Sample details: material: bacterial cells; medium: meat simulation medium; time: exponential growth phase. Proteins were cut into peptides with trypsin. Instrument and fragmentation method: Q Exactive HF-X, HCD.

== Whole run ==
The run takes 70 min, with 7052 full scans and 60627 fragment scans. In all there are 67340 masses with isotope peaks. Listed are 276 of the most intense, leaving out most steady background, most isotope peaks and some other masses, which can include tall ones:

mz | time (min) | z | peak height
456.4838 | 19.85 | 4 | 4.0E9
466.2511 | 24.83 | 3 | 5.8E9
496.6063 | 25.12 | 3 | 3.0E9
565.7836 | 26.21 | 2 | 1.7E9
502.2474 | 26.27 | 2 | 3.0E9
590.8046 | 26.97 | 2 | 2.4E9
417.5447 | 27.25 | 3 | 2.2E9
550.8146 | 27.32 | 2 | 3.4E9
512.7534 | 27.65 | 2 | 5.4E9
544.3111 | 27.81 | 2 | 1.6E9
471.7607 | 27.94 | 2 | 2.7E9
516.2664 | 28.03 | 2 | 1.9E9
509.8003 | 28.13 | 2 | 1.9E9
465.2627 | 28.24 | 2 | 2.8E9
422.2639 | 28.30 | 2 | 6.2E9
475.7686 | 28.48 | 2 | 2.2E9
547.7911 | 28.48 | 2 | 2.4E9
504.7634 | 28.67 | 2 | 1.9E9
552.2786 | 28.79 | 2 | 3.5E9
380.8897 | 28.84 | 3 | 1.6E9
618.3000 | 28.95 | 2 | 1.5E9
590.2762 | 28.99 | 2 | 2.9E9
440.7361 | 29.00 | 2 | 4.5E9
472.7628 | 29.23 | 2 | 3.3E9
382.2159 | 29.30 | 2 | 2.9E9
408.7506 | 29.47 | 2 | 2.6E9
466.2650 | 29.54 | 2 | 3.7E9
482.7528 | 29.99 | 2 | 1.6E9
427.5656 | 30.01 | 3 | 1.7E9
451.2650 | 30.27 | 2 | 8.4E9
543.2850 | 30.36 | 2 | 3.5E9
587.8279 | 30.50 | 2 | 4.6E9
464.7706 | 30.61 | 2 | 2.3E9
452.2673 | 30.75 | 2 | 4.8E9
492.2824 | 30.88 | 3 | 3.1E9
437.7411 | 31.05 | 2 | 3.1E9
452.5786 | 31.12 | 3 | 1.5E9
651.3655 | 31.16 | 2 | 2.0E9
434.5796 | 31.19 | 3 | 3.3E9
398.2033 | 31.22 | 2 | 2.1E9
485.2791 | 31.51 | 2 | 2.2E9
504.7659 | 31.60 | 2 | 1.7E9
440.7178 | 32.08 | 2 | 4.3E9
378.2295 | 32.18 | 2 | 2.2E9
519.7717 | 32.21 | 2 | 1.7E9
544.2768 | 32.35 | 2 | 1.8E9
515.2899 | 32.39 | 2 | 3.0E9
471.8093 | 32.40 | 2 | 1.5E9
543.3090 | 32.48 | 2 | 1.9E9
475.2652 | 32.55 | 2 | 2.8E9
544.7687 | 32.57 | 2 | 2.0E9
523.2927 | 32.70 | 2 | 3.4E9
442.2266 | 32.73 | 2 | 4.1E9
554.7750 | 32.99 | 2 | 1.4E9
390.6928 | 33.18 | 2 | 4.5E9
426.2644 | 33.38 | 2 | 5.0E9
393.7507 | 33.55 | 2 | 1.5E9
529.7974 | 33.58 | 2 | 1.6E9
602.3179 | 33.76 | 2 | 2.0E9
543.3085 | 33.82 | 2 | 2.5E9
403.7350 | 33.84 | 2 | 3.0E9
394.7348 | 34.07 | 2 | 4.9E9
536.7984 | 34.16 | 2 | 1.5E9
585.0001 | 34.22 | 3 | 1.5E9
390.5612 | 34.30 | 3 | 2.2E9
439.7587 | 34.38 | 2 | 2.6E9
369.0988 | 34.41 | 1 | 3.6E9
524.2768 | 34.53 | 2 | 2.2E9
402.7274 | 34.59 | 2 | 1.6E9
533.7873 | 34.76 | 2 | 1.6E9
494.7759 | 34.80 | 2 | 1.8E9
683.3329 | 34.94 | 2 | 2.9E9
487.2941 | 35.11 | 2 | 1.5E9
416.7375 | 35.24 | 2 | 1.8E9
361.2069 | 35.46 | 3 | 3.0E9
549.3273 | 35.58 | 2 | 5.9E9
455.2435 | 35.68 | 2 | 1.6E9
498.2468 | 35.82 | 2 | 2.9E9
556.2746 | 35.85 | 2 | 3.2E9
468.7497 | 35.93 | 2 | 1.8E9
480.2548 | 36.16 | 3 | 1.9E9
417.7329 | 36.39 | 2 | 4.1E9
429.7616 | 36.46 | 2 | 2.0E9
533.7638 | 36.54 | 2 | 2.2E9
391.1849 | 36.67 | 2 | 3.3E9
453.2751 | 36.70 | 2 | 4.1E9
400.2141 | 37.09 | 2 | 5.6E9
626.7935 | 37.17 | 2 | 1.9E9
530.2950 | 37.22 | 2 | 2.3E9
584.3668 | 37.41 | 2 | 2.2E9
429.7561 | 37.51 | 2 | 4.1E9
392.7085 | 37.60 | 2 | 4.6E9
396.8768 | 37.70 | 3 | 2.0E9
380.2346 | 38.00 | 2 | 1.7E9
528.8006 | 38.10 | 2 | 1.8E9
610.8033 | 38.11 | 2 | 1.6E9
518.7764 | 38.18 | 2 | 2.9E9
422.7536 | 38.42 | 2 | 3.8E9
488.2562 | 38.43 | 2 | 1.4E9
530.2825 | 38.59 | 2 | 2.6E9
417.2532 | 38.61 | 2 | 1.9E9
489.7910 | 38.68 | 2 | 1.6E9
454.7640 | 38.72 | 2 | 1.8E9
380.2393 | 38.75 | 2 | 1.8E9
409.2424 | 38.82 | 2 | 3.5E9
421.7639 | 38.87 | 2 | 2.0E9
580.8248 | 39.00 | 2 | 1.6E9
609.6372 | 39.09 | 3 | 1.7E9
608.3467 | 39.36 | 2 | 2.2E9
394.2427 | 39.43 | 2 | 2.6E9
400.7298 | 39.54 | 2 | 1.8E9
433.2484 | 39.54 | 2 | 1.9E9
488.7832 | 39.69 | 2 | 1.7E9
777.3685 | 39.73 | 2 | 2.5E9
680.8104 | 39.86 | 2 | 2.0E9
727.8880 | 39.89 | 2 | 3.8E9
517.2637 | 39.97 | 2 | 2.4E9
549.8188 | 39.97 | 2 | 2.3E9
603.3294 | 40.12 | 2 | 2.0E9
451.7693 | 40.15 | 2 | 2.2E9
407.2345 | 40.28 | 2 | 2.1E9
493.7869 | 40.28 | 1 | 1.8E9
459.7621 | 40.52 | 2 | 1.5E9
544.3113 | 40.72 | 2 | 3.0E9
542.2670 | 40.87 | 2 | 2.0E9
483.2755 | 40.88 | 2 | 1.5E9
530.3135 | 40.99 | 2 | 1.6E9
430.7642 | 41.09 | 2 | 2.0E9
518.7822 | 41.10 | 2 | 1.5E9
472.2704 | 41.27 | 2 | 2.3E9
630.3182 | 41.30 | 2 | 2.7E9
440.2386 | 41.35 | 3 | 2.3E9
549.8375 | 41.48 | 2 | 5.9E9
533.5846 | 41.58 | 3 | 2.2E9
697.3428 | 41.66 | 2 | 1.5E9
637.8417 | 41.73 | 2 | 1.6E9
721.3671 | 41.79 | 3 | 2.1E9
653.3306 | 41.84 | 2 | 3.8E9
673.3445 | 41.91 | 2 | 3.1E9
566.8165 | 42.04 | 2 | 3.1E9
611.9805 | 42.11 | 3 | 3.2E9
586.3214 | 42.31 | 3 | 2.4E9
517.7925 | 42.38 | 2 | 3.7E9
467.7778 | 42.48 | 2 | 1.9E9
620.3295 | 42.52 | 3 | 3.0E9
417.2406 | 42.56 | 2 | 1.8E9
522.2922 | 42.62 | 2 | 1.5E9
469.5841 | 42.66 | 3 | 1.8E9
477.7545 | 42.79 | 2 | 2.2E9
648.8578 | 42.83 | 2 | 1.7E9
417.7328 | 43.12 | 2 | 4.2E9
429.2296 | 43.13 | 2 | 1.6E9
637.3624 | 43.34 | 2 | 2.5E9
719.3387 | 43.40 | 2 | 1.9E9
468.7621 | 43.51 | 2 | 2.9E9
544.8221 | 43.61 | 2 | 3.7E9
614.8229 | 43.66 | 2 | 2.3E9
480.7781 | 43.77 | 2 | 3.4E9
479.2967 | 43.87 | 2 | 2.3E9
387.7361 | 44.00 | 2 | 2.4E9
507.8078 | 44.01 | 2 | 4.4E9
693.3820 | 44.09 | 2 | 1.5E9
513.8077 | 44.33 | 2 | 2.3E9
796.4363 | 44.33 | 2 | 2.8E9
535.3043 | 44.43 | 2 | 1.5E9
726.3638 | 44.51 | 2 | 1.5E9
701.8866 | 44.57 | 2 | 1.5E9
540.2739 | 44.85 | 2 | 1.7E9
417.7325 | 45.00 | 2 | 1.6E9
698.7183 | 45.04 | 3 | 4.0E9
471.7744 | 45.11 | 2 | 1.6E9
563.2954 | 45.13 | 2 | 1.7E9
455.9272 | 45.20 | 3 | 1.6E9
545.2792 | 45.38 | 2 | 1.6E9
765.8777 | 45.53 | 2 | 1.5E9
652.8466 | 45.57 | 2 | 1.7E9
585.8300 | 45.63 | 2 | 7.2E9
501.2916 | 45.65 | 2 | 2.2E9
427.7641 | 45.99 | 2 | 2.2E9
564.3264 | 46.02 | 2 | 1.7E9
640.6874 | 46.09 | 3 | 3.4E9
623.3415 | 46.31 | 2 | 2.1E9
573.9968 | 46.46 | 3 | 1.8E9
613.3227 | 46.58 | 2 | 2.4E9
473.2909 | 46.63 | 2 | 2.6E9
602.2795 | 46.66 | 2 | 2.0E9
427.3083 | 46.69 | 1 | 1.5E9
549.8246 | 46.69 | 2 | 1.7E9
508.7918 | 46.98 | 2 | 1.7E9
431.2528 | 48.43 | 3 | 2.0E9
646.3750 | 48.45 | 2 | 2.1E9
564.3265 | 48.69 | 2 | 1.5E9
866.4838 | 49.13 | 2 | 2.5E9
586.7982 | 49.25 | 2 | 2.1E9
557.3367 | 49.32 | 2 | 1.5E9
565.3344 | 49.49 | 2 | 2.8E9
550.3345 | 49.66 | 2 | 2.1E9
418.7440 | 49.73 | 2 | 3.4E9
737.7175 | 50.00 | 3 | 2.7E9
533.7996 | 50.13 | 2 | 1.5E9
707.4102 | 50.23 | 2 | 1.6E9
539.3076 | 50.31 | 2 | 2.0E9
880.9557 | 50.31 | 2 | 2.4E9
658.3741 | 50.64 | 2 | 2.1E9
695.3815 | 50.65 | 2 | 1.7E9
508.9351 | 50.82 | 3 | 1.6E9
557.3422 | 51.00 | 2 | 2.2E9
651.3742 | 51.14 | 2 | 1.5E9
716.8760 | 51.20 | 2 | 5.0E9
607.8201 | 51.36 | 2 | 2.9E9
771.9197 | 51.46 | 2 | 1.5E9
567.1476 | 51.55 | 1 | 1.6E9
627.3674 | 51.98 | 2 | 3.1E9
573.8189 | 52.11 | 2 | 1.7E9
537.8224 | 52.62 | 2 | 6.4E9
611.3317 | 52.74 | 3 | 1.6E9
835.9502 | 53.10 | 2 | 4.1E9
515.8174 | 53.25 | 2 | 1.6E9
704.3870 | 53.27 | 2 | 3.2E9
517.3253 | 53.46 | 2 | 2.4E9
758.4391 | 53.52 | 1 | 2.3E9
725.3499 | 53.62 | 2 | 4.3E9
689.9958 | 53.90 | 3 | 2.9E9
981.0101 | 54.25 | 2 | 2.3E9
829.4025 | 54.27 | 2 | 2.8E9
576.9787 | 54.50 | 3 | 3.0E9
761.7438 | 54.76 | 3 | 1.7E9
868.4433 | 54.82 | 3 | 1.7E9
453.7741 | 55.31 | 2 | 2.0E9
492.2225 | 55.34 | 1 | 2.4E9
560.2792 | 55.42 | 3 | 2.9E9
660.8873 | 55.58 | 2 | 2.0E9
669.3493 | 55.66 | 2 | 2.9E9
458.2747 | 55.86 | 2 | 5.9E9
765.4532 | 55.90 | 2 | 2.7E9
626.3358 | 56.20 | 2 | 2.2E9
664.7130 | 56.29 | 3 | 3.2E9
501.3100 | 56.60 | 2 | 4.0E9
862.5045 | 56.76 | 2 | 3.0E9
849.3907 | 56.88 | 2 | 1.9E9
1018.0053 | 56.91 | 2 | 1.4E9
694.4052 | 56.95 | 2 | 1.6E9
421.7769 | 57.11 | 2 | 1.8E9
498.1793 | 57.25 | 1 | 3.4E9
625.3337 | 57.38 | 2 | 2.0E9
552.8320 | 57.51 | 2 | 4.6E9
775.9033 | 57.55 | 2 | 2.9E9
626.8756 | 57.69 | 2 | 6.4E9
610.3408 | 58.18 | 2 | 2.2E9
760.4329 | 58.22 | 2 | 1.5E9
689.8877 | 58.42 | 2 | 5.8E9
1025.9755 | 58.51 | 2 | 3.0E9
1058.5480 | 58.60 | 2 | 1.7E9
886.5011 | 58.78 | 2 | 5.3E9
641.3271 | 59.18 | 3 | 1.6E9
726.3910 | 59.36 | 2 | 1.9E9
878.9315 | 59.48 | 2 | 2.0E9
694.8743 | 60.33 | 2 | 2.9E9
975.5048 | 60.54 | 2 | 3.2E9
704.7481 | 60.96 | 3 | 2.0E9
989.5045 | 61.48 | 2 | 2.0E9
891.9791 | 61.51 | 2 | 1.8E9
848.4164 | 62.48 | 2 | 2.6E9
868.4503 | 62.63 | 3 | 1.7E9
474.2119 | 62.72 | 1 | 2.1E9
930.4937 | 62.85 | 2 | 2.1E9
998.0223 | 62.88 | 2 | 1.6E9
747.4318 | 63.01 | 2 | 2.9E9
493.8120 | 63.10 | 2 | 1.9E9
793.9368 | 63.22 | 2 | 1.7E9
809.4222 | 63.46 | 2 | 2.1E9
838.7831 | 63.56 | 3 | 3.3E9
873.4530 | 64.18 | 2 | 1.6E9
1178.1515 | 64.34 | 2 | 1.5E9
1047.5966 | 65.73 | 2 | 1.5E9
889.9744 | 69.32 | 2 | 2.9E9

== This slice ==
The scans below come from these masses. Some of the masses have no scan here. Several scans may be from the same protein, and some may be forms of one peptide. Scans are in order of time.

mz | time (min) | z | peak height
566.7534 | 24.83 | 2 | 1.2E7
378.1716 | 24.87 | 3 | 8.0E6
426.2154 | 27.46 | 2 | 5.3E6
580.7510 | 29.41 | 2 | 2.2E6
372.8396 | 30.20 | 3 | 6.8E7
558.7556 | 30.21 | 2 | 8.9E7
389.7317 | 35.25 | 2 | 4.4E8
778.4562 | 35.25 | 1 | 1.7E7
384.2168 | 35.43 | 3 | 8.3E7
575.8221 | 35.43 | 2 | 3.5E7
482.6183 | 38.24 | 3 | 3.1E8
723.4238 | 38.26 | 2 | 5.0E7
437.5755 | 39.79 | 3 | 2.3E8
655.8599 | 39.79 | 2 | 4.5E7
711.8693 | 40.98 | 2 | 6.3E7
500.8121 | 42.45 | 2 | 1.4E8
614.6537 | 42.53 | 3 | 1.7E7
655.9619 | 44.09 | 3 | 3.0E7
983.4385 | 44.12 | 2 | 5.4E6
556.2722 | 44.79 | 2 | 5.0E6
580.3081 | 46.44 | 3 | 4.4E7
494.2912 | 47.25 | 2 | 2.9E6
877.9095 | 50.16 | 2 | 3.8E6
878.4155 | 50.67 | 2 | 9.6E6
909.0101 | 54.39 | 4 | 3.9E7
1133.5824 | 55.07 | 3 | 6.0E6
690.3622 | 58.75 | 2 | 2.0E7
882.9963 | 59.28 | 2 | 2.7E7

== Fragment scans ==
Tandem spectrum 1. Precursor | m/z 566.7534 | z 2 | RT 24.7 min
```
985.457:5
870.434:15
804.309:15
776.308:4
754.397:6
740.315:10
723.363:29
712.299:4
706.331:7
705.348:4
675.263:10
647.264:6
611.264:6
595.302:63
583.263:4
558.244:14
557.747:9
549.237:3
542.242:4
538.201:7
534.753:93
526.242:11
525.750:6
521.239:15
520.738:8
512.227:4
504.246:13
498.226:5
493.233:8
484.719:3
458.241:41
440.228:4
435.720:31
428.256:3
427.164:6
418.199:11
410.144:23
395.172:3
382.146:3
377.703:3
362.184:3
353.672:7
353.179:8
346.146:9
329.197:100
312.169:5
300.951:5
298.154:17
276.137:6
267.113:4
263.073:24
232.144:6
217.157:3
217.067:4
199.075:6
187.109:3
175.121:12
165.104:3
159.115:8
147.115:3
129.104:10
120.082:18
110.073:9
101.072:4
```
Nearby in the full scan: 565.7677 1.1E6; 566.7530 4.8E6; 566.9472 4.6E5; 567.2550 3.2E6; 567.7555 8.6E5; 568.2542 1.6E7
Fragment annotation: 175.121 is y1, 232.144 is y2, 329.197 is y3, 458.241 is y4, 595.302 is y5, 298.154 is y5^2+, 723.363 is y6, 362.184 is y6^2+, 870.434 is y7, 435.720 is y7^2+, 985.457 is y8, 493.233 is y8^2+, 263.073 is b2, 410.144 is b3, 538.201 is b4, 675.263 is b5, 804.309 is b6, 312.169 is y3-NH3, 440.228 is y4-H2O, 705.348 is y6-H2O, 706.331 is y6-NH3, 353.179 is y6-H2O^2+, 353.672 is y6-NH3^2+, 484.719 is y8-NH3^2+, 199.075 is b2-CH4SO, 346.146 is b3-CH4SO, 611.264 is b5-CH4SO, 382.146 is a3, 776.308 is a6, 534.753 is parent-CH4SO^2+, 557.747 is parent-H2O^2+, 558.244 is parent-NH3^2+, 267.113 is int HE, 276.137 is int FQ, 395.172 is int QHE, 542.242 is int FQHE, 101.072 is imm. Q, 110.073 is imm. H, 120.082 is imm. F
Candidates:
#1 M(ox)DFQHEPGR (prob. 99%)
Source protein: N-acetyltransferase (KII88_08255, A0AB35G0Q5)

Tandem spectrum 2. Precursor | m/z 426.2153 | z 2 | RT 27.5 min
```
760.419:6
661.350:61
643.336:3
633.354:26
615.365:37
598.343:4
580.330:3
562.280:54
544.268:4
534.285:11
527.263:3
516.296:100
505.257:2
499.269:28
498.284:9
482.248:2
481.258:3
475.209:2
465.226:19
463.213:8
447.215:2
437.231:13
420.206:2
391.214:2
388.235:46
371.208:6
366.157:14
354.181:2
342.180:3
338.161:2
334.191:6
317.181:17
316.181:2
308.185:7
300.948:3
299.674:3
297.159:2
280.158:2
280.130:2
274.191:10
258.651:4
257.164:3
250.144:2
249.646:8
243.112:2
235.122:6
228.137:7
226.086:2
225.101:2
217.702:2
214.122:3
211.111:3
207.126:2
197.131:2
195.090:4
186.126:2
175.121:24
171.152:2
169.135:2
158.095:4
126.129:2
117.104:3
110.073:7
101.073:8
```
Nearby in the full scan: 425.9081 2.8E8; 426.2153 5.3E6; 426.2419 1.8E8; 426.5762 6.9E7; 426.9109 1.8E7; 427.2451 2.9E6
Fragment annotation: -
Candidates: unknown

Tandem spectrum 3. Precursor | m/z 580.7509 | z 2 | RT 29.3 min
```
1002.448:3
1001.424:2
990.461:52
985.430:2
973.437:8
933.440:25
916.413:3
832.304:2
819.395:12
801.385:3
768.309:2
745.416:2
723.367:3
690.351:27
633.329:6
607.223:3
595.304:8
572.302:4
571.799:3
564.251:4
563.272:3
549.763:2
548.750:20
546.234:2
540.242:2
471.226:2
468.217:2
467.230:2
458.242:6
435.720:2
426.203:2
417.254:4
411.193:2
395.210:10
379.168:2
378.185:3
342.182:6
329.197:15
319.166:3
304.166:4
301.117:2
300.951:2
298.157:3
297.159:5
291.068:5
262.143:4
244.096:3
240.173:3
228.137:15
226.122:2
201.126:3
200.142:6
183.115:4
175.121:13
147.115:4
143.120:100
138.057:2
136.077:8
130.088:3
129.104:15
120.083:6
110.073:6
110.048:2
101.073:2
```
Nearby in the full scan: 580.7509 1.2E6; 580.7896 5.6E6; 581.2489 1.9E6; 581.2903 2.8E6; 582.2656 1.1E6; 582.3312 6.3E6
Fragment annotation: 175.121 is y1, 329.197 is y3, 458.242 is y4, 595.304 is y5, 298.157 is y5^2+, 723.367 is y6, 435.720 is y7^2+, 291.068 is b2, 832.304 is b6, 768.309 is b6-CH4SO, 548.750 is parent-CH4SO^2+, 101.073 is imm. Q, 110.073 is imm. H, 120.083 is imm. F
Candidates:
#1 (fo)-M(ox)DFQHEPGR (prob. 35%)
Source protein: N-acetyltransferase (KII88_08255, A0AB35G0Q5), if the peptide is right

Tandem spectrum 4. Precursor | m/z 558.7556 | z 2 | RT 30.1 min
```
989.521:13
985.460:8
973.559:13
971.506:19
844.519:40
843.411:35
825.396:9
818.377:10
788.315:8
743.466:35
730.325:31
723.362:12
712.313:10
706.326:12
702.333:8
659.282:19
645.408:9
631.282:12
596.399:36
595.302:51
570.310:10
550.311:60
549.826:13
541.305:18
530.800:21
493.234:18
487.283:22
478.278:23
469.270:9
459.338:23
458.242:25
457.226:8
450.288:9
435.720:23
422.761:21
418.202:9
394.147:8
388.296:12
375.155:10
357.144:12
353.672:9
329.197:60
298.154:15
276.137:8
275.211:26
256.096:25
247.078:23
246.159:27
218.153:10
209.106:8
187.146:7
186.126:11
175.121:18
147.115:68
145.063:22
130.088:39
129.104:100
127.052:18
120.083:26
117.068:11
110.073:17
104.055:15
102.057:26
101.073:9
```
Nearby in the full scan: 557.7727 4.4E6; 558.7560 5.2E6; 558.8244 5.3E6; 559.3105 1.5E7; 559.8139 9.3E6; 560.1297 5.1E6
Against scan 1, this peptide measures about 16.00 Da lighter. The peaks in common include scan 1's y3, y4, y5, y5^2+, y6, y7^2+, y8 and y8^2+. Shifted by that mass: that scan's b2 to 247.078, b3 to 394.147, b6 to 788.315.
Fragment annotation: 175.121 is y1, 329.197 is y3, 458.242 is y4, 595.302 is y5, 298.154 is y5^2+, 723.362 is y6, 435.720 is y7^2+, 985.460 is y8, 493.234 is y8^2+, 247.078 is b2, 394.147 is b3, 788.315 is b6, 353.672 is y6-NH3^2+, 101.073 is imm. Q, 102.057 is imm. E, 104.055 is imm. M, 110.073 is imm. H, 120.083 is imm. F
Candidates:
#1 MDFQHEPGR (prob. 99%)
Source protein: N-acetyltransferase (KII88_08255, A0AB35G0Q5)

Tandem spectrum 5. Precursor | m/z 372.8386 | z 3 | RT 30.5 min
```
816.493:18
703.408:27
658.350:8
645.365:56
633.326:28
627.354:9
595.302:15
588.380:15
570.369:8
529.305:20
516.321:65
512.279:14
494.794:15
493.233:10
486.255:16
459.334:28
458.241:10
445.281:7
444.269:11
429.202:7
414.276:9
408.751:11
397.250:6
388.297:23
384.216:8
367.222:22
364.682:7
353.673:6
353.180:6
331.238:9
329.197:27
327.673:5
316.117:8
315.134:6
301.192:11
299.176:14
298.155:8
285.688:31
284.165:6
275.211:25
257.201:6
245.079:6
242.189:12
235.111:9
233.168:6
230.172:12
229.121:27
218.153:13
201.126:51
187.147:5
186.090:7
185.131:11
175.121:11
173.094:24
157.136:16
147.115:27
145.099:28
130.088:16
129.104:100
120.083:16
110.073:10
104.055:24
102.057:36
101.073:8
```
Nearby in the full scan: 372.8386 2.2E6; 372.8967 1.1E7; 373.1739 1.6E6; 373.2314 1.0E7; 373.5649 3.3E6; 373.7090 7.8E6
The same neutral mass as scan 4, at another charge and at about the same time. The peaks in common include that scan's y1, y3, y4, y5, y5^2+ and y8^2+.
Fragment annotation: 175.121 is y1, 329.197 is y3, 458.241 is y4, 595.302 is y5, 298.155 is y5^2+, 493.233 is y8^2+, 353.180 is y6-H2O^2+, 353.673 is y6-NH3^2+, 101.073 is imm. Q, 102.057 is imm. E, 104.055 is imm. M, 110.073 is imm. H, 120.083 is imm. F
Candidates:
#1 MDFQHEPGR (prob. 90%)
Source protein: N-acetyltransferase (KII88_08255, A0AB35G0Q5)

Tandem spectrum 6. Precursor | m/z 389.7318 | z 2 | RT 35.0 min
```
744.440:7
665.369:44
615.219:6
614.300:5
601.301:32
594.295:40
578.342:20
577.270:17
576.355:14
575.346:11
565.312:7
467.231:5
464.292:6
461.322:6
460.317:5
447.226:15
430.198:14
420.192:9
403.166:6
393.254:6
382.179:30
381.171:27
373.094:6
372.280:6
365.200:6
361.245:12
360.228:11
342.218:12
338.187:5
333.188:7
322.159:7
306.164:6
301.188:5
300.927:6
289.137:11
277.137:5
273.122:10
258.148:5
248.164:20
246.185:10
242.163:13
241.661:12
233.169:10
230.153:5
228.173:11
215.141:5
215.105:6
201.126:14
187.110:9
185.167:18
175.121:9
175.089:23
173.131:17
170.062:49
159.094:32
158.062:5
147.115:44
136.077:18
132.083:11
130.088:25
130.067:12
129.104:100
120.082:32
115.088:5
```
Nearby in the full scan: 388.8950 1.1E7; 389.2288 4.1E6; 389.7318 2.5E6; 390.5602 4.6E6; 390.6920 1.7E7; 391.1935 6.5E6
Fragment annotation: 147.115 is y1, 246.185 is y2, 393.254 is y3, 464.292 is y4, 578.342 is y5, 665.369 is y6, 333.188 is y6^2+, 201.126 is b2, 129.104 is y1-H2O, 130.088 is y1-NH3, 228.173 is y2-H2O, 173.131 is a2, 273.122 is int SNA, 420.192 is int SNAF, 120.082 is imm. F
Candidates:
#1 LSNAFVK (prob. 99%)
Source protein: Cyclic-di-AMP receptor (KII88_08770, A0AB35G1D3)

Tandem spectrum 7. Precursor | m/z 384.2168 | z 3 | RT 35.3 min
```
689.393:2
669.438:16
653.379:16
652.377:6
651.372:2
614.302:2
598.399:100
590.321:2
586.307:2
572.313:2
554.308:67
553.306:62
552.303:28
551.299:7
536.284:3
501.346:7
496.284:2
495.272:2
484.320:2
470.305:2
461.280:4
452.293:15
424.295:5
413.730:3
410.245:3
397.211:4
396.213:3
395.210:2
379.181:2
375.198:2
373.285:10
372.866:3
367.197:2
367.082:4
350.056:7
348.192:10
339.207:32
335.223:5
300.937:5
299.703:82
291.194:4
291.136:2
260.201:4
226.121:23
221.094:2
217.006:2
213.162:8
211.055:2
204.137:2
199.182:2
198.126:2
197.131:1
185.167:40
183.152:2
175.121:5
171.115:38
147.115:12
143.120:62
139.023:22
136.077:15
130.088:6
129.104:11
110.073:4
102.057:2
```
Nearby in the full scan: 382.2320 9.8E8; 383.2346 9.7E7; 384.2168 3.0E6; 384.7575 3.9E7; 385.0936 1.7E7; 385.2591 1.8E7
Fragment annotation: 147.115 is y1, 204.137 is y2, 348.192 is y4, 461.280 is y5, 590.321 is y6, 689.393 is y7, 413.730 is y8^2+, 129.104 is y1-H2O, 130.088 is y1-NH3, 572.313 is y6-H2O, 102.057 is imm. E, 110.073 is imm. H
Candidates:
#1 NPIHVEIGSGK (prob. 90%)
Source protein: tRNA (guanine-N(7)-)-methyltransferase (trmB, A0AB35FWL5)

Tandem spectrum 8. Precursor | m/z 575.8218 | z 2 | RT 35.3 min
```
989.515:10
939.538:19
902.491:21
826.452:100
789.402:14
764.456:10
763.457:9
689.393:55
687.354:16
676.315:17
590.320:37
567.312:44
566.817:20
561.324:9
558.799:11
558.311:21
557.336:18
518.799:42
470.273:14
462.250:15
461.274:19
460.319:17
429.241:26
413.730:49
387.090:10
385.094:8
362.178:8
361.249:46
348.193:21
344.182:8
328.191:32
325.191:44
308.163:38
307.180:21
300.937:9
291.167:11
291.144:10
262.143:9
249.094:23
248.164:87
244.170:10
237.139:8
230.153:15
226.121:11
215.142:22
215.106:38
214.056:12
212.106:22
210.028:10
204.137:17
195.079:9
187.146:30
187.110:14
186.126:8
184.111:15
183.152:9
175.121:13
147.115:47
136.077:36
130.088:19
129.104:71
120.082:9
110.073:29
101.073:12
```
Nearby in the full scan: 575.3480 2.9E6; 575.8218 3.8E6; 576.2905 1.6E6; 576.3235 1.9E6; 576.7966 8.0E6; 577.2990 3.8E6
Same neutral mass as scan 7, at another charge and at about the same time. Shared peaks include scan 7's y1, y2, y4, y5, y6, y7 and y8^2+.
Fragment annotation: 147.115 is y1, 204.137 is y2, 291.167 is y3, 348.193 is y4, 461.274 is y5, 590.320 is y6, 689.393 is y7, 826.452 is y8, 413.730 is y8^2+, 939.538 is y9, 470.273 is y9^2+, 518.799 is y10^2+, 212.106 is b2, 325.191 is b3, 462.250 is b4, 561.324 is b5, 129.104 is y1-H2O, 130.088 is y1-NH3, 186.126 is y2-H2O, 187.110 is y2-NH3, 195.079 is b2-NH3, 307.180 is b3-H2O, 308.163 is b3-NH3, 184.111 is a2, 566.817 is parent-H2O^2+, 567.312 is parent-NH3^2+, 237.139 is int HV, 110.073 is imm. H
Candidates:
#1 NPIHVEIGSGK (prob. 99%)
Source protein: tRNA (guanine-N(7)-)-methyltransferase (trmB, A0AB35FWL5)

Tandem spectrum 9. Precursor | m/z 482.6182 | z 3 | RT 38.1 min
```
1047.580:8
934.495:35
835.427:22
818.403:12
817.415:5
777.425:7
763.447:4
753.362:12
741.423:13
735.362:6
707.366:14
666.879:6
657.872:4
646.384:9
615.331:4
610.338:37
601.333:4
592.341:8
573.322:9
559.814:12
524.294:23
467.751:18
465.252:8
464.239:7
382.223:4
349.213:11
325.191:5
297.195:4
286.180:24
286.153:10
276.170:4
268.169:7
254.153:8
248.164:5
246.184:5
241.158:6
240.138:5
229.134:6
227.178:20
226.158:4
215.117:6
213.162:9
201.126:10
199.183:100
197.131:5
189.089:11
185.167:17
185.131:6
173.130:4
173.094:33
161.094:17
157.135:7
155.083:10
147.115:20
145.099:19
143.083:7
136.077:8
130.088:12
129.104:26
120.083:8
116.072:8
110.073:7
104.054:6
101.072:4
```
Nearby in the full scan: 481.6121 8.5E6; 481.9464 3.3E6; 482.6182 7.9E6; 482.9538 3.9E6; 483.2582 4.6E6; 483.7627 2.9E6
Fragment annotation: 147.115 is y1, 248.164 is y2, 349.213 is y3, 464.239 is y4, 592.341 is y5, 707.366 is y6, 835.427 is y7, 934.495 is y8, 467.751 is y8^2+, 1047.580 is y9, 524.294 is y9^2+, 559.814 is y10^2+, 610.338 is y11^2+, 666.879 is y12^2+, 227.178 is b2, 129.104 is y1-H2O, 130.088 is y1-NH3, 116.072 is y2-NH3^2+, 817.415 is y7-H2O, 818.403 is y7-NH3, 601.333 is y11-H2O^2+, 657.872 is y12-H2O^2+, 199.183 is a2, 145.099 is int TA-CO, 155.083 is int TA-H2O, 157.135 is int AI-CO, 173.094 is int TA, 185.131 is int AI, 185.167 is int IV-CO, 213.162 is int IV, 268.169 is int ITA-H2O, 286.180 is int ITA, 101.072 is imm. Q
Candidates:
#1 LITAIVQDKDTTK (prob. 99%)
Source protein: Cyclic-di-AMP receptor (KII88_08770, A0AB35G1D3)

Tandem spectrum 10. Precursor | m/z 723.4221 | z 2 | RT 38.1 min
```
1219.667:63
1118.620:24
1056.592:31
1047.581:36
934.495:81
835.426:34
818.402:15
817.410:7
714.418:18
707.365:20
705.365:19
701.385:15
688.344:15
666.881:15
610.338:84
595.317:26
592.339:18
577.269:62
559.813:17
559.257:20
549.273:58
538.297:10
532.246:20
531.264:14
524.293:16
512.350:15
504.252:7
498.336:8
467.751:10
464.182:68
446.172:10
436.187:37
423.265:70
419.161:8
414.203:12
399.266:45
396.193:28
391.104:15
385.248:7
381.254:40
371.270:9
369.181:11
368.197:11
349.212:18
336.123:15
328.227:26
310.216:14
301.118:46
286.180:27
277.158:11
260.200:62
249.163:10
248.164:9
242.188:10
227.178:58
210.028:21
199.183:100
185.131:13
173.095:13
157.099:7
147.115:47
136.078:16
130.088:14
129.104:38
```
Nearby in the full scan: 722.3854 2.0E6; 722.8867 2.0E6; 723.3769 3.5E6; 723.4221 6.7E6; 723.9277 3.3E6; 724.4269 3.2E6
The same neutral mass as scan 9, in a different charge state and at about the same time. The peaks in common include scan 9's y7, y8, y8^2+, y9, y9^2+, y10^2+, y11^2+ and y12^2+.
Fragment annotation: 147.115 is y1, 248.164 is y2, 349.212 is y3, 592.339 is y5, 707.365 is y6, 835.426 is y7, 934.495 is y8, 467.751 is y8^2+, 1047.581 is y9, 524.293 is y9^2+, 1118.620 is y10, 559.813 is y10^2+, 1219.667 is y11, 610.338 is y11^2+, 666.881 is y12^2+, 227.178 is b2, 328.227 is b3, 399.266 is b4, 512.350 is b5, 129.104 is y1-H2O, 130.088 is y1-NH3, 817.410 is y7-H2O, 818.402 is y7-NH3, 310.216 is b3-H2O, 381.254 is b4-H2O, 199.183 is a2, 371.270 is a4, 714.418 is parent-H2O^2+, 173.095 is int TA, 185.131 is int AI, 286.180 is int ITA, 385.248 is int TAIV
Candidates:
#1 LITAIVQDKDTTK (prob. 99%)
Source protein: Cyclic-di-AMP receptor (KII88_08770, A0AB35G1D3)

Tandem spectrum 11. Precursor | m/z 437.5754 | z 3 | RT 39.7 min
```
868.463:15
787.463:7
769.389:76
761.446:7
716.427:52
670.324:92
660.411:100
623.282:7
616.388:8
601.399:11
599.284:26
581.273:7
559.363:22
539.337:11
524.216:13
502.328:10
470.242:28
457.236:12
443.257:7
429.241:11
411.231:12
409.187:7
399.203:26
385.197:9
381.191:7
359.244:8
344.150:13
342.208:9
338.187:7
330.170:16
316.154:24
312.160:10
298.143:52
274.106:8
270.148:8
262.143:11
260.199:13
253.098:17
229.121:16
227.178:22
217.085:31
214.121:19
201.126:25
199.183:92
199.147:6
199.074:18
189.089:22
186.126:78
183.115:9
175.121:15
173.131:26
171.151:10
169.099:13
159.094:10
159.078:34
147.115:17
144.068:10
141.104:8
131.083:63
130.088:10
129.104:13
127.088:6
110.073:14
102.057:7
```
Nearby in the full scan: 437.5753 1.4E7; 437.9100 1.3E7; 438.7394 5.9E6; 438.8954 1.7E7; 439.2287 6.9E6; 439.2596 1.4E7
Fragment annotation: 147.115 is y1, 262.143 is y2, 399.203 is y3, 470.242 is y4, 599.284 is y5, 670.324 is y6, 769.389 is y7, 385.197 is y7^2+, 868.463 is y8, 227.178 is b2, 342.208 is b3, 443.257 is b4, 129.104 is y1-H2O, 130.088 is y1-NH3, 381.191 is y3-H2O, 581.273 is y5-H2O, 199.183 is a2, 298.143 is int DTV-H2O, 312.160 is int LDT-H2O, 316.154 is int DTV, 330.170 is int LDT, 409.187 is int AEAH, 429.241 is int LDTV, 102.057 is imm. E, 110.073 is imm. H
Candidates:
#1 LLDTVVAEAHDK (prob. 99%)
Source protein: N-acetyltransferase (KII88_08255, A0AB35G0Q5)

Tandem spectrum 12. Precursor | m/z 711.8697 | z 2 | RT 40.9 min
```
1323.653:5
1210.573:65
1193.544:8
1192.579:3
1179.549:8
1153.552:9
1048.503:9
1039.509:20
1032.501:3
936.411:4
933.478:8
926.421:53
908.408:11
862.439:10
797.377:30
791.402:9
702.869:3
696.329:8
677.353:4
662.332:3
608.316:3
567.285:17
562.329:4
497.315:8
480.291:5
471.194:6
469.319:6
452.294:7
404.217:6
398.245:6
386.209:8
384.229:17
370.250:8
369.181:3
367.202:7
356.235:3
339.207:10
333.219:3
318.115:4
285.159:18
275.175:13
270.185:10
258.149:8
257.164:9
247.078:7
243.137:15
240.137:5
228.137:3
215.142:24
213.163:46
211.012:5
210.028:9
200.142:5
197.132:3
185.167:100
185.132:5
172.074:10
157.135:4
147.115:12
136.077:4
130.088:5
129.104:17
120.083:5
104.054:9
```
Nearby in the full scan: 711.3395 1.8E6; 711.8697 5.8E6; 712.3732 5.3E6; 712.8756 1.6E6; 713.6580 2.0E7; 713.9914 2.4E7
Fragment annotation: 147.115 is y1, 275.175 is y2, 404.217 is y3, 567.285 is y4, 696.329 is y5, 797.377 is y6, 926.421 is y7, 1039.509 is y8, 1153.552 is y9, 1210.573 is y10, 1323.653 is y11, 662.332 is y11^2+, 213.163 is b2, 270.185 is b3, 384.229 is b4, 497.315 is b5, 129.104 is y1-H2O, 130.088 is y1-NH3, 257.164 is y2-H2O, 258.149 is y2-NH3, 386.209 is y3-H2O, 908.408 is y7-H2O, 1193.544 is y10-NH3, 367.202 is b4-NH3, 480.291 is b5-NH3, 185.167 is a2, 356.235 is a4, 469.319 is a5, 702.869 is parent-H2O^2+, 172.074 is int GN, 200.142 is int NI-CO, 215.142 is int IE-CO, 228.137 is int NI, 243.137 is int IE, 285.159 is int LGN, 398.245 is int LGNI, 136.077 is imm. Y
Candidates:
#1 VLGNIETEYEQK (prob. 99%)
Source protein: tRNA (guanine-N(7)-)-methyltransferase (trmB, A0AB35FWL5)

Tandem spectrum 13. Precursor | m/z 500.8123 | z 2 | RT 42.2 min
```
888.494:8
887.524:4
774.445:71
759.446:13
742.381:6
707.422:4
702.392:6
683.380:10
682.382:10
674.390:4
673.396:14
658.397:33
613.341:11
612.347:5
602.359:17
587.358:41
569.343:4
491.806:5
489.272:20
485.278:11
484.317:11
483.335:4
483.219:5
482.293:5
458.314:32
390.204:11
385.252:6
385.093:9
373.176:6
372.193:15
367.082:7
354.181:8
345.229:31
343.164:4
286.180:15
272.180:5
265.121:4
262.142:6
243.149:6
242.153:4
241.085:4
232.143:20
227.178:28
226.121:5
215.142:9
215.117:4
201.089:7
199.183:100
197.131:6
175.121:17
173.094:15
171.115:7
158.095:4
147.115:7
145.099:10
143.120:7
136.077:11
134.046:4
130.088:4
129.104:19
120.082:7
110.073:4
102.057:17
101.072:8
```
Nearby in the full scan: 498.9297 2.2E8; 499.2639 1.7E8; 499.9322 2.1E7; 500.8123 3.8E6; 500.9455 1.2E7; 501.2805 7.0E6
Against scan 10, this peptide measures about 445.22 Da lighter. The peaks in common include scan 10's b2 and y1. Moved by the same mass: that scan's y6 to 262.142 (y2 here), y7 to 390.204 (y3 here), y8 to 489.272 (y4 here), y9 to 602.359 (y5 here), y10 to 673.396 (y6 here).
Fragment annotation: 147.115 is y1, 262.142 is y2, 390.204 is y3, 489.272 is y4, 602.359 is y5, 673.396 is y6, 774.445 is y7, 887.524 is y8, 227.178 is b2, 129.104 is y1-H2O, 130.088 is y1-NH3, 372.193 is y3-H2O, 373.176 is y3-NH3, 199.183 is a2, 491.806 is parent-H2O^2+, 286.180 is int ITA, 343.164 is int VQD, 385.252 is int TAIV, 101.072 is imm. Q
Candidates:
#1 LITAIVQDK (prob. 99%)
Source protein: Cyclic-di-AMP receptor (KII88_08770, A0AB35G1D3)
Probably mixed in: NKEIQETAEILGR, charge 3, m/z 500.95; its peaks: 175.121 is y1, 232.143 is y2, 243.149 is b2, 345.229 is y3, 458.314 is y4, 485.278 is b4, 587.358 is y5, 613.341 is b5, 658.397 is y6, 742.381 is b6, 759.446 is y7, 888.494 is y8

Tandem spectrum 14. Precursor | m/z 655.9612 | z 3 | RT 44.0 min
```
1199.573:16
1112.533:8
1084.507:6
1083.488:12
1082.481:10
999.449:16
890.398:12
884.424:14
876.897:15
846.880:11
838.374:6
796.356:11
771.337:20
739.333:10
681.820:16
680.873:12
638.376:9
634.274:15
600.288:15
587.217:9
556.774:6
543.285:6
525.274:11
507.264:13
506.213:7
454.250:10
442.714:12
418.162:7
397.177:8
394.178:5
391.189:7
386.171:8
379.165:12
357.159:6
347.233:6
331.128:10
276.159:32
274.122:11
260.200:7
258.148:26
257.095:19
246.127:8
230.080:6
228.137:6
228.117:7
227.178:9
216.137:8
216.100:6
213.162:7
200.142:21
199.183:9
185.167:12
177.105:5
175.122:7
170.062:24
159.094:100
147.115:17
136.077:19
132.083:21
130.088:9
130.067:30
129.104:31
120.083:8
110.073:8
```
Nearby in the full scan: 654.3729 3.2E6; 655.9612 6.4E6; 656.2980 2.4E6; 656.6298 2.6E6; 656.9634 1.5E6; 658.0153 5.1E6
Fragment annotation: 147.115 is y1, 276.159 is y2, 391.189 is y3, 506.213 is y4, 634.274 is y5, 771.337 is y6, 386.171 is y6^2+, 884.424 is y7, 442.714 is y7^2+, 999.449 is y8, 1112.533 is y9, 556.774 is y9^2+, 1199.573 is y10, 600.288 is y10^2+, 681.820 is y11^2+, 739.333 is y12^2+, 796.356 is y13^2+, 846.880 is y14^2+, 890.398 is y15^2+, 274.122 is b2, 129.104 is y1-H2O, 130.088 is y1-NH3, 258.148 is y2-H2O, 838.374 is y14-NH3^2+, 357.159 is b3-H2O, 587.217 is b5-NH3, 246.127 is a2, 216.100 is int TN, 230.080 is int ND, 331.128 is int TND, 418.162 is int STND, 110.073 is imm. H, 136.077 is imm. Y, 159.094 is imm. W
Candidates:
#1 WSTNDYSLDLHQDDEK (prob. 99%)
Source protein: tRNA (guanine-N(7)-)-methyltransferase (trmB, A0AB35FWL5)

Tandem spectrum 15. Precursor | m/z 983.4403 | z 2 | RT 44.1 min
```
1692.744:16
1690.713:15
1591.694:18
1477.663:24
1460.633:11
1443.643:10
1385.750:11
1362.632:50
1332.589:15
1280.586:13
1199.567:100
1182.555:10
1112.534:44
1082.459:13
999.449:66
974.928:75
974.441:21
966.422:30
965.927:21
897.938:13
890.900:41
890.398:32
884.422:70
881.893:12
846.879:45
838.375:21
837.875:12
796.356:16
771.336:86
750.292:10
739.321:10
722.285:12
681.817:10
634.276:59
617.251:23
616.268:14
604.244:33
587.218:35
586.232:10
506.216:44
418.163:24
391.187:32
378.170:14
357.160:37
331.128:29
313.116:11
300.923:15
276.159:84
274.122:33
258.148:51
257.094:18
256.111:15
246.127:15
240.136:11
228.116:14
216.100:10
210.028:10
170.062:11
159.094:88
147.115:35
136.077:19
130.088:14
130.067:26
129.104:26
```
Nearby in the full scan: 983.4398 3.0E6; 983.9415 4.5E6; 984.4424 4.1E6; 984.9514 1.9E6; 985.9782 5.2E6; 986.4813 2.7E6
The same neutral mass as scan 14, at another charge and at about the same time. The peaks in common include that scan's y7, y8, y9, y10, y11^2+, y13^2+, y14^2+ and y15^2+.
Fragment annotation: 147.115 is y1, 276.159 is y2, 391.187 is y3, 506.216 is y4, 634.276 is y5, 771.336 is y6, 884.422 is y7, 999.449 is y8, 1112.534 is y9, 1199.567 is y10, 1362.632 is y11, 681.817 is y11^2+, 1477.663 is y12, 1591.694 is y13, 796.356 is y13^2+, 1692.744 is y14, 846.879 is y14^2+, 890.398 is y15^2+, 274.122 is b2, 604.244 is b5, 1082.459 is b9, 1332.589 is b11, 1690.713 is b14, 129.104 is y1-H2O, 130.088 is y1-NH3, 258.148 is y2-H2O, 616.268 is y5-H2O, 617.251 is y5-NH3, 837.875 is y14-H2O^2+, 838.375 is y14-NH3^2+, 881.893 is y15-NH3^2+, 256.111 is b2-H2O, 357.160 is b3-H2O, 586.232 is b5-H2O, 587.218 is b5-NH3, 1443.643 is b12-NH3, 246.127 is a2, 974.441 is parent-H2O^2+, 974.928 is parent-NH3^2+, 216.100 is int TN, 313.116 is int TND-H2O, 331.128 is int TND, 418.163 is int STND, 136.077 is imm. Y, 159.094 is imm. W, 890.900 is y15^2+ isotope
Candidates:
#1 WSTNDYSLDLHQDDEK (prob. 99%)
Source protein: tRNA (guanine-N(7)-)-methyltransferase (trmB, A0AB35FWL5)

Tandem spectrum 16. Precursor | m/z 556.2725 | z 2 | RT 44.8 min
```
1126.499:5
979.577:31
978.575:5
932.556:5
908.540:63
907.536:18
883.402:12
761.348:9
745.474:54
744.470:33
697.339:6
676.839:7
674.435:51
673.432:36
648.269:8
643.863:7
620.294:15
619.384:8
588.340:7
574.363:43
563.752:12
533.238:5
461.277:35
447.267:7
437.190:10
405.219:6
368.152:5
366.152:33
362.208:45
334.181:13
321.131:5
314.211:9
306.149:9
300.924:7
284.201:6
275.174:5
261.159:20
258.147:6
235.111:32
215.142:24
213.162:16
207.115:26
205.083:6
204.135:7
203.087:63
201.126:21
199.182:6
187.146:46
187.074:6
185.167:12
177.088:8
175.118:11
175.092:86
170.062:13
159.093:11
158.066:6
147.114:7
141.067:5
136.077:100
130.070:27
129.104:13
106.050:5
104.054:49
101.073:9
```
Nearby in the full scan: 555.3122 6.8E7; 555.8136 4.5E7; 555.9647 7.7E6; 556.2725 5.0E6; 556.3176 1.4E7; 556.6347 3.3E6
Fragment annotation: 147.114 is y1, 275.174 is y2, 129.104 is y1-H2O, 258.147 is y2-NH3, 104.054 is imm. M, 159.093 is imm. W
Candidates:
#1 WQM(ox)LFDQK (prob. 90%)
Source protein: tRNA (guanine-N(7)-)-methyltransferase (trmB, A0AB35FWL5)

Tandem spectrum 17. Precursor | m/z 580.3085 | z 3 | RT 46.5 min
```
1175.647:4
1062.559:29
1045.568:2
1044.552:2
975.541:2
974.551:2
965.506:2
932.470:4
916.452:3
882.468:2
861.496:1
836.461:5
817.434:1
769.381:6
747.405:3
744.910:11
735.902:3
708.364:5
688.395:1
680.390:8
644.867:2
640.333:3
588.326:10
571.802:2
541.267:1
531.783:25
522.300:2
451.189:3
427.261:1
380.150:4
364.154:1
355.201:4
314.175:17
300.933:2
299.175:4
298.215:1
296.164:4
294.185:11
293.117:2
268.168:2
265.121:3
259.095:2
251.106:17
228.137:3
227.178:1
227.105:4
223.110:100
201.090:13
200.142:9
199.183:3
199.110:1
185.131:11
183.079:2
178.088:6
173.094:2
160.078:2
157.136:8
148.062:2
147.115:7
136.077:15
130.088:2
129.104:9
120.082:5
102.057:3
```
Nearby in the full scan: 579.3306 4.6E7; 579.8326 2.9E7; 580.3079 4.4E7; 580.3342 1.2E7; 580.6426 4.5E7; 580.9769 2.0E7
Fragment annotation: 147.115 is y1, 294.185 is y2, 522.300 is y4, 708.364 is y6, 836.461 is y7, 965.506 is y8, 1062.559 is y9, 531.783 is y9^2+, 1175.647 is y10, 588.326 is y10^2+, 644.867 is y11^2+, 680.390 is y12^2+, 744.910 is y13^2+, 251.106 is b2, 380.150 is b3, 451.189 is b4, 129.104 is y1-H2O, 130.088 is y1-NH3, 1044.552 is y9-H2O, 735.902 is y13-H2O^2+, 817.434 is y14-H2O^2+, 223.110 is a2, 157.136 is int AI-CO, 173.094 is int EA-CO, 183.079 is int EA-H2O, 185.131 is int AI, 199.110 is int PE-CO, 199.183 is int IL-CO, 201.090 is int EA, 227.105 is int PE, 227.178 is int IL, 265.121 is int YE-CO, 293.117 is int YE, 296.164 is int EAI-H2O, 298.215 is int AIL, 314.175 is int EAI, 355.201 is int PEK, 364.154 is int YEA, 427.261 is int EAIL, 541.267 is int PEKGE, 102.057 is imm. E, 120.082 is imm. F, 136.077 is imm. Y
Candidates:
#1 SYEAILPEKGEVEFK (prob. 99%)
Source protein: tRNA (guanine-N(7)-)-methyltransferase (trmB, A0AB35FWL5)

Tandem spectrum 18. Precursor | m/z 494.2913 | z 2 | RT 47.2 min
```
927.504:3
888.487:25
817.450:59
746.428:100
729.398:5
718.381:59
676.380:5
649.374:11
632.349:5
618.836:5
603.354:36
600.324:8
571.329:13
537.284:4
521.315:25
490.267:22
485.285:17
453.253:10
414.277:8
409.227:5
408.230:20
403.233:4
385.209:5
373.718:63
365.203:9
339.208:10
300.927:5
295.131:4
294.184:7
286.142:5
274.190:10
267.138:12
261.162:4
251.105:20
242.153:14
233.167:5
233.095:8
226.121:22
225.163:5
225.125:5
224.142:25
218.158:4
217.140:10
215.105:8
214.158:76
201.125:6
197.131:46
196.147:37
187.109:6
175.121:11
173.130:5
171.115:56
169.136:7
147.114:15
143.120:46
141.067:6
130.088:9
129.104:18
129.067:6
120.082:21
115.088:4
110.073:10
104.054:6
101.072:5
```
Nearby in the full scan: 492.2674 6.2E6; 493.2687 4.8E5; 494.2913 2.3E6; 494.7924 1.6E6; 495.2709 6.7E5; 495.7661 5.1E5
Fragment annotation: 147.114 is y1, 294.184 is y2, 408.230 is y3, 521.315 is y4, 261.162 is y4^2+, 649.374 is y5, 746.428 is y6, 373.718 is y6^2+, 242.153 is b2, 339.208 is b3, 129.104 is y1-H2O, 130.088 is y1-NH3, 632.349 is y5-NH3, 729.398 is y6-NH3, 365.203 is y6-NH3^2+, 224.142 is b2-H2O, 225.125 is b2-NH3, 676.380 is b6-H2O, 101.072 is a1, 214.158 is a2, 485.285 is parent-H2O^2+, 226.121 is int PQ, 453.253 is int PQIN, 600.324 is int PQINF, 120.082 is imm. F
Candidates:
#1 QLPQINFK (prob. 99%)
Source protein: ECF transporter S component (KII88_06270, A0AB35G032)

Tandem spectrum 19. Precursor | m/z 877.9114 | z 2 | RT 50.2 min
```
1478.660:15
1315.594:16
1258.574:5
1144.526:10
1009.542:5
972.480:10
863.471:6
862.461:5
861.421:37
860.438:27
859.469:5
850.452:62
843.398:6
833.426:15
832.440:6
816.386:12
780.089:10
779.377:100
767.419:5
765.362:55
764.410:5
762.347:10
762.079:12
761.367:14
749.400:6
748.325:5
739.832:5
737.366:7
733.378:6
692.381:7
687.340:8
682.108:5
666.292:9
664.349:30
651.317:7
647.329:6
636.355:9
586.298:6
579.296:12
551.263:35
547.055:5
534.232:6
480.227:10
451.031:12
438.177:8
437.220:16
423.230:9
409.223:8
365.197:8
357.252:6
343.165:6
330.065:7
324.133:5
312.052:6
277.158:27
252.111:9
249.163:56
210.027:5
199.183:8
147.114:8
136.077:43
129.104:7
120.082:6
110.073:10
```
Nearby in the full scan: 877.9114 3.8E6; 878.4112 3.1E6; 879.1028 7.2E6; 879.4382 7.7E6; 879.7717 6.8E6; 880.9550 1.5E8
Fragment annotation: 147.114 is y1, 423.230 is y3, 586.298 is y4, 687.340 is y5, 816.386 is y6, 972.480 is y8, 1144.526 is y10, 1258.574 is y11, 1315.594 is y12, 1478.660 is y13, 739.832 is y13^2+, 277.158 is b2, 129.104 is y1-H2O, 249.163 is a2, 120.082 is imm. F, 136.077 is imm. Y
Candidates:
#1 YIYGNGN(deam)GVETYFEK (prob. 90%)
Source protein: tRNA (guanine-N(7)-)-methyltransferase (trmB, A0AB35FWL5)

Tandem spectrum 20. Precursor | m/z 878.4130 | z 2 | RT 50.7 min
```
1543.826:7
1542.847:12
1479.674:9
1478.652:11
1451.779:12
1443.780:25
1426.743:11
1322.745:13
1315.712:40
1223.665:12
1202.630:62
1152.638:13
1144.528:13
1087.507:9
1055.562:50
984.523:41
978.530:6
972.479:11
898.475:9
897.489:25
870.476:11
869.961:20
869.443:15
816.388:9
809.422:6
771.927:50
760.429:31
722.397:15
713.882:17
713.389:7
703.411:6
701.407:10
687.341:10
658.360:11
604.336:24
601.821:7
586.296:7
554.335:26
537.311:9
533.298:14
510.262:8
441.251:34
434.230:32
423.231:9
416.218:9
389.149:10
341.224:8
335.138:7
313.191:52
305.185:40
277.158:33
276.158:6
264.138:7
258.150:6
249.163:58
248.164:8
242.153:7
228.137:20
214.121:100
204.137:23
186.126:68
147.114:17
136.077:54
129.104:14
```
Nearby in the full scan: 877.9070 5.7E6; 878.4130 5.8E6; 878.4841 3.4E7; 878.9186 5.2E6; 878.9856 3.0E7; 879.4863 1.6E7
Fragment annotation: 147.114 is y1, 276.158 is y2, 423.231 is y3, 586.296 is y4, 687.341 is y5, 816.388 is y6, 972.479 is y8, 1087.507 is y9, 1144.528 is y10, 1478.652 is y13, 277.158 is b2, 129.104 is y1-H2O, 258.150 is y2-H2O, 249.163 is a2, 136.077 is imm. Y
Candidates:
#1 YIYGNGN(deam)GVETYFEK isolated at M+1 (prob. 90%)
Source protein: tRNA (guanine-N(7)-)-methyltransferase (trmB, A0AB35FWL5)

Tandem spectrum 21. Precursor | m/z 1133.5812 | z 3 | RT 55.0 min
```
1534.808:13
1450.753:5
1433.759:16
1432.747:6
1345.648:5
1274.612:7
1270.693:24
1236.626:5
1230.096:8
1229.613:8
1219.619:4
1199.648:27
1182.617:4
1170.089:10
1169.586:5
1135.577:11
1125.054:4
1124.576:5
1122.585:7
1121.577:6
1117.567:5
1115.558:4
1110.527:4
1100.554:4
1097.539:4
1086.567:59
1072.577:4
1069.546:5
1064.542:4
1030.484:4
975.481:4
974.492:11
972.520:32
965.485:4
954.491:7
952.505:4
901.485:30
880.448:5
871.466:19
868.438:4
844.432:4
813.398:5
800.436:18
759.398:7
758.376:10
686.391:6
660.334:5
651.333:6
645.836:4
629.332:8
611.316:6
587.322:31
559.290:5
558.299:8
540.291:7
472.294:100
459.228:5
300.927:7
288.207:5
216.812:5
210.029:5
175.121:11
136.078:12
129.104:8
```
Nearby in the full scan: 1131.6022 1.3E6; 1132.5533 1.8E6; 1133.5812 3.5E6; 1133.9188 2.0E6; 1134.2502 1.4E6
Fragment annotation: 175.121 is y1, 288.207 is y2, 472.294 is y4, 587.322 is y5, 686.391 is y6, 800.436 is y7, 901.485 is y8, 972.520 is y9, 1086.567 is y10, 1199.648 is y11, 1270.693 is y12, 1433.759 is y13, 1534.808 is y14, 974.492 is y18^2+, 459.228 is b4, 558.299 is b5, 629.332 is b6, 758.376 is b7, 871.466 is b8, 1135.577 is b10, 1236.626 is b11, 1450.753 is b13, 868.438 is b16^2+, 1069.546 is y10-NH3, 1182.617 is y11-NH3, 759.398 is y14-NH3^2+, 965.485 is y18-H2O^2+, 1117.567 is b10-H2O, 559.290 is b10-H2O^2+, 660.334 is b12-H2O^2+, 1432.747 is b13-H2O, 136.078 is imm. Y
Candidates:
#1 NDKTVAEITYTTINNGQTYAINATNVDPSLR isolated at M+1 (prob. 95%)
Source protein: N-acetyltransferase (KII88_08255, A0AB35G0Q5)

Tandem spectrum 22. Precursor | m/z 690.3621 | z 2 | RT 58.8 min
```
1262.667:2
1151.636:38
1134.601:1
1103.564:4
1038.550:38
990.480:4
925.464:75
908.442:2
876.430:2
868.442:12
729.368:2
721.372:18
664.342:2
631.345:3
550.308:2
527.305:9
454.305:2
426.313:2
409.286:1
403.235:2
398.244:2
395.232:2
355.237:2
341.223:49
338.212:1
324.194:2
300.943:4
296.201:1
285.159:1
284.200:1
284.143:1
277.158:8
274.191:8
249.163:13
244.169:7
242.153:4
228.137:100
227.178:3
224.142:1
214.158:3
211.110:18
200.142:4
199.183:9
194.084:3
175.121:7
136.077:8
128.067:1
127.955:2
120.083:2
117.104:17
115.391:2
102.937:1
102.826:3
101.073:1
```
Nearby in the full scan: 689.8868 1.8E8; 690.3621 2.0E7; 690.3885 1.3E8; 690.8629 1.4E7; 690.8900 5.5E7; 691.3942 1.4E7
Fragment annotation: 244.169 is y2, 527.305 is y4, 729.368 is y6, 876.430 is y7, 990.480 is y8, 1103.564 is y9, 277.158 is b2, 721.372 is b6-NH3, 249.163 is a2, 120.083 is imm. F, 136.077 is imm. Y
Candidates:
#1 LYLNFSDPWPK (prob. 60%)
#2 LYLNFSDWPPK (prob. 25%)
Two adjacent residues could be the other way round.
Source protein: tRNA (guanine-N(7)-)-methyltransferase (trmB, A0AB35FWL5), if the peptide is right
Probably mixed in: VQLIGFGNFEVR, charge 2, m/z 689.89; its peaks: 175.121 is y1, 228.137 is b2, 274.191 is y2, 341.223 is b3, 403.235 is y3, 454.305 is b4, 550.308 is y4, 868.442 is y7, 925.464 is y8, 1038.550 is y9, 1151.636 is y10

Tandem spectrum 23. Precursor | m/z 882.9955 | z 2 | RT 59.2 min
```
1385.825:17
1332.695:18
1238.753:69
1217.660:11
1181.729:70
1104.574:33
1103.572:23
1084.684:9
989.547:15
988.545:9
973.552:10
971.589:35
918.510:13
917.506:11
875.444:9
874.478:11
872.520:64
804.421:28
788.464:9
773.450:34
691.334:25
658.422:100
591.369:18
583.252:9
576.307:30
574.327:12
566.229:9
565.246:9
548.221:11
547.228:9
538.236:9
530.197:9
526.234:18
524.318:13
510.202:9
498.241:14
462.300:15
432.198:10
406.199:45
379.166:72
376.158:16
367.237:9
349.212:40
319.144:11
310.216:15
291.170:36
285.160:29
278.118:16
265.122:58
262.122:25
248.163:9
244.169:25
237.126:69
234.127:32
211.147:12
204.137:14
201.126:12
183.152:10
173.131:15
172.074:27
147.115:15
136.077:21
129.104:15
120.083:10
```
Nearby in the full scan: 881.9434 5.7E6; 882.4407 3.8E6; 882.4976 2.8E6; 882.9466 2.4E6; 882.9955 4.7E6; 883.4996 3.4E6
Fragment annotation: -
Candidates: none found

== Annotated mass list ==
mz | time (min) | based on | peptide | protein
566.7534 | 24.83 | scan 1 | M(ox)DFQHEPGR | N-acetyltransferase (A0AB35G0Q5)
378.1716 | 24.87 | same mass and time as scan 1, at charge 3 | M(ox)DFQHEPGR | N-acetyltransferase (A0AB35G0Q5)
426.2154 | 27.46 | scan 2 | no label | -
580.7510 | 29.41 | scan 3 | (fo)-M(ox)DFQHEPGR (only a guess) | N-acetyltransferase (A0AB35G0Q5), if the peptide is right
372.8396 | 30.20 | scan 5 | MDFQHEPGR | N-acetyltransferase (A0AB35G0Q5)
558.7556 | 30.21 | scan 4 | MDFQHEPGR | N-acetyltransferase (A0AB35G0Q5)
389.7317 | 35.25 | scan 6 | LSNAFVK | Cyclic-di-AMP receptor (A0AB35G1D3)
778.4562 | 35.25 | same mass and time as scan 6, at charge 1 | LSNAFVK | Cyclic-di-AMP receptor (A0AB35G1D3)
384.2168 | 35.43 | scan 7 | NPIHVEIGSGK | trmB
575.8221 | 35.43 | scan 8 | NPIHVEIGSGK | trmB
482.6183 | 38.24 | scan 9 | LITAIVQDKDTTK | Cyclic-di-AMP receptor (A0AB35G1D3)
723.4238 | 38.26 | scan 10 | LITAIVQDKDTTK | Cyclic-di-AMP receptor (A0AB35G1D3)
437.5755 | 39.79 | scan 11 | LLDTVVAEAHDK | N-acetyltransferase (A0AB35G0Q5)
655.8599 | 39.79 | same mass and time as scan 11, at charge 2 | LLDTVVAEAHDK | N-acetyltransferase (A0AB35G0Q5)
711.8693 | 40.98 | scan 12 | VLGNIETEYEQK | trmB
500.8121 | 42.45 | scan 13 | LITAIVQDK | Cyclic-di-AMP receptor (A0AB35G1D3)
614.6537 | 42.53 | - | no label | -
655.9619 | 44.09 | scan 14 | WSTNDYSLDLHQDDEK | trmB
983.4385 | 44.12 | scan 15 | WSTNDYSLDLHQDDEK | trmB
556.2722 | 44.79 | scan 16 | WQM(ox)LFDQK | trmB
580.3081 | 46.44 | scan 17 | SYEAILPEKGEVEFK | trmB
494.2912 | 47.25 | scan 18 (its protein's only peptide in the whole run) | QLPQINFK | ECF transporter S component (A0AB35G032) (rests on one peptide)
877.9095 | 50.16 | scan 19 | YIYGNGN(deam)GVETYFEK | trmB
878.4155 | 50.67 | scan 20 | YIYGNGN(deam)GVETYFEK isolated at M+1 | trmB
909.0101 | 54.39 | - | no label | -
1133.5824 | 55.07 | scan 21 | NDKTVAEITYTTINNGQTYAINATNVDPSLR isolated at M+1 | N-acetyltransferase (A0AB35G0Q5)
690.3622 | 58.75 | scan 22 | LYLNFSDPWPK (uncertain) | trmB, if the peptide is right
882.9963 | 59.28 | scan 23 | no label | -

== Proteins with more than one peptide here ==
- Scans 1, 4, 5, 11 and 21: 3 peptides of N-acetyltransferase (KII88_08255, A0AB35G0Q5). These scans cover residues 2-10, 16-46 and 54-65 of its 94 residues. Scan 3 may belong here too.
- Scans 6, 9, 10 and 13: 3 peptides of Cyclic-di-AMP receptor (KII88_08770, A0AB35G1D3). These scans cover residues 3-22 of its 109 residues.
- Scans 7, 8, 12, 14, 15, 16, 17, 19 and 20: 6 peptides of tRNA (guanine-N(7)-)-methyltransferase (trmB, A0AB35FWL5). These scans cover residues 33-51, 96-110, 142-156 and 177-204 of its 219 residues. Scan 22 may belong here too.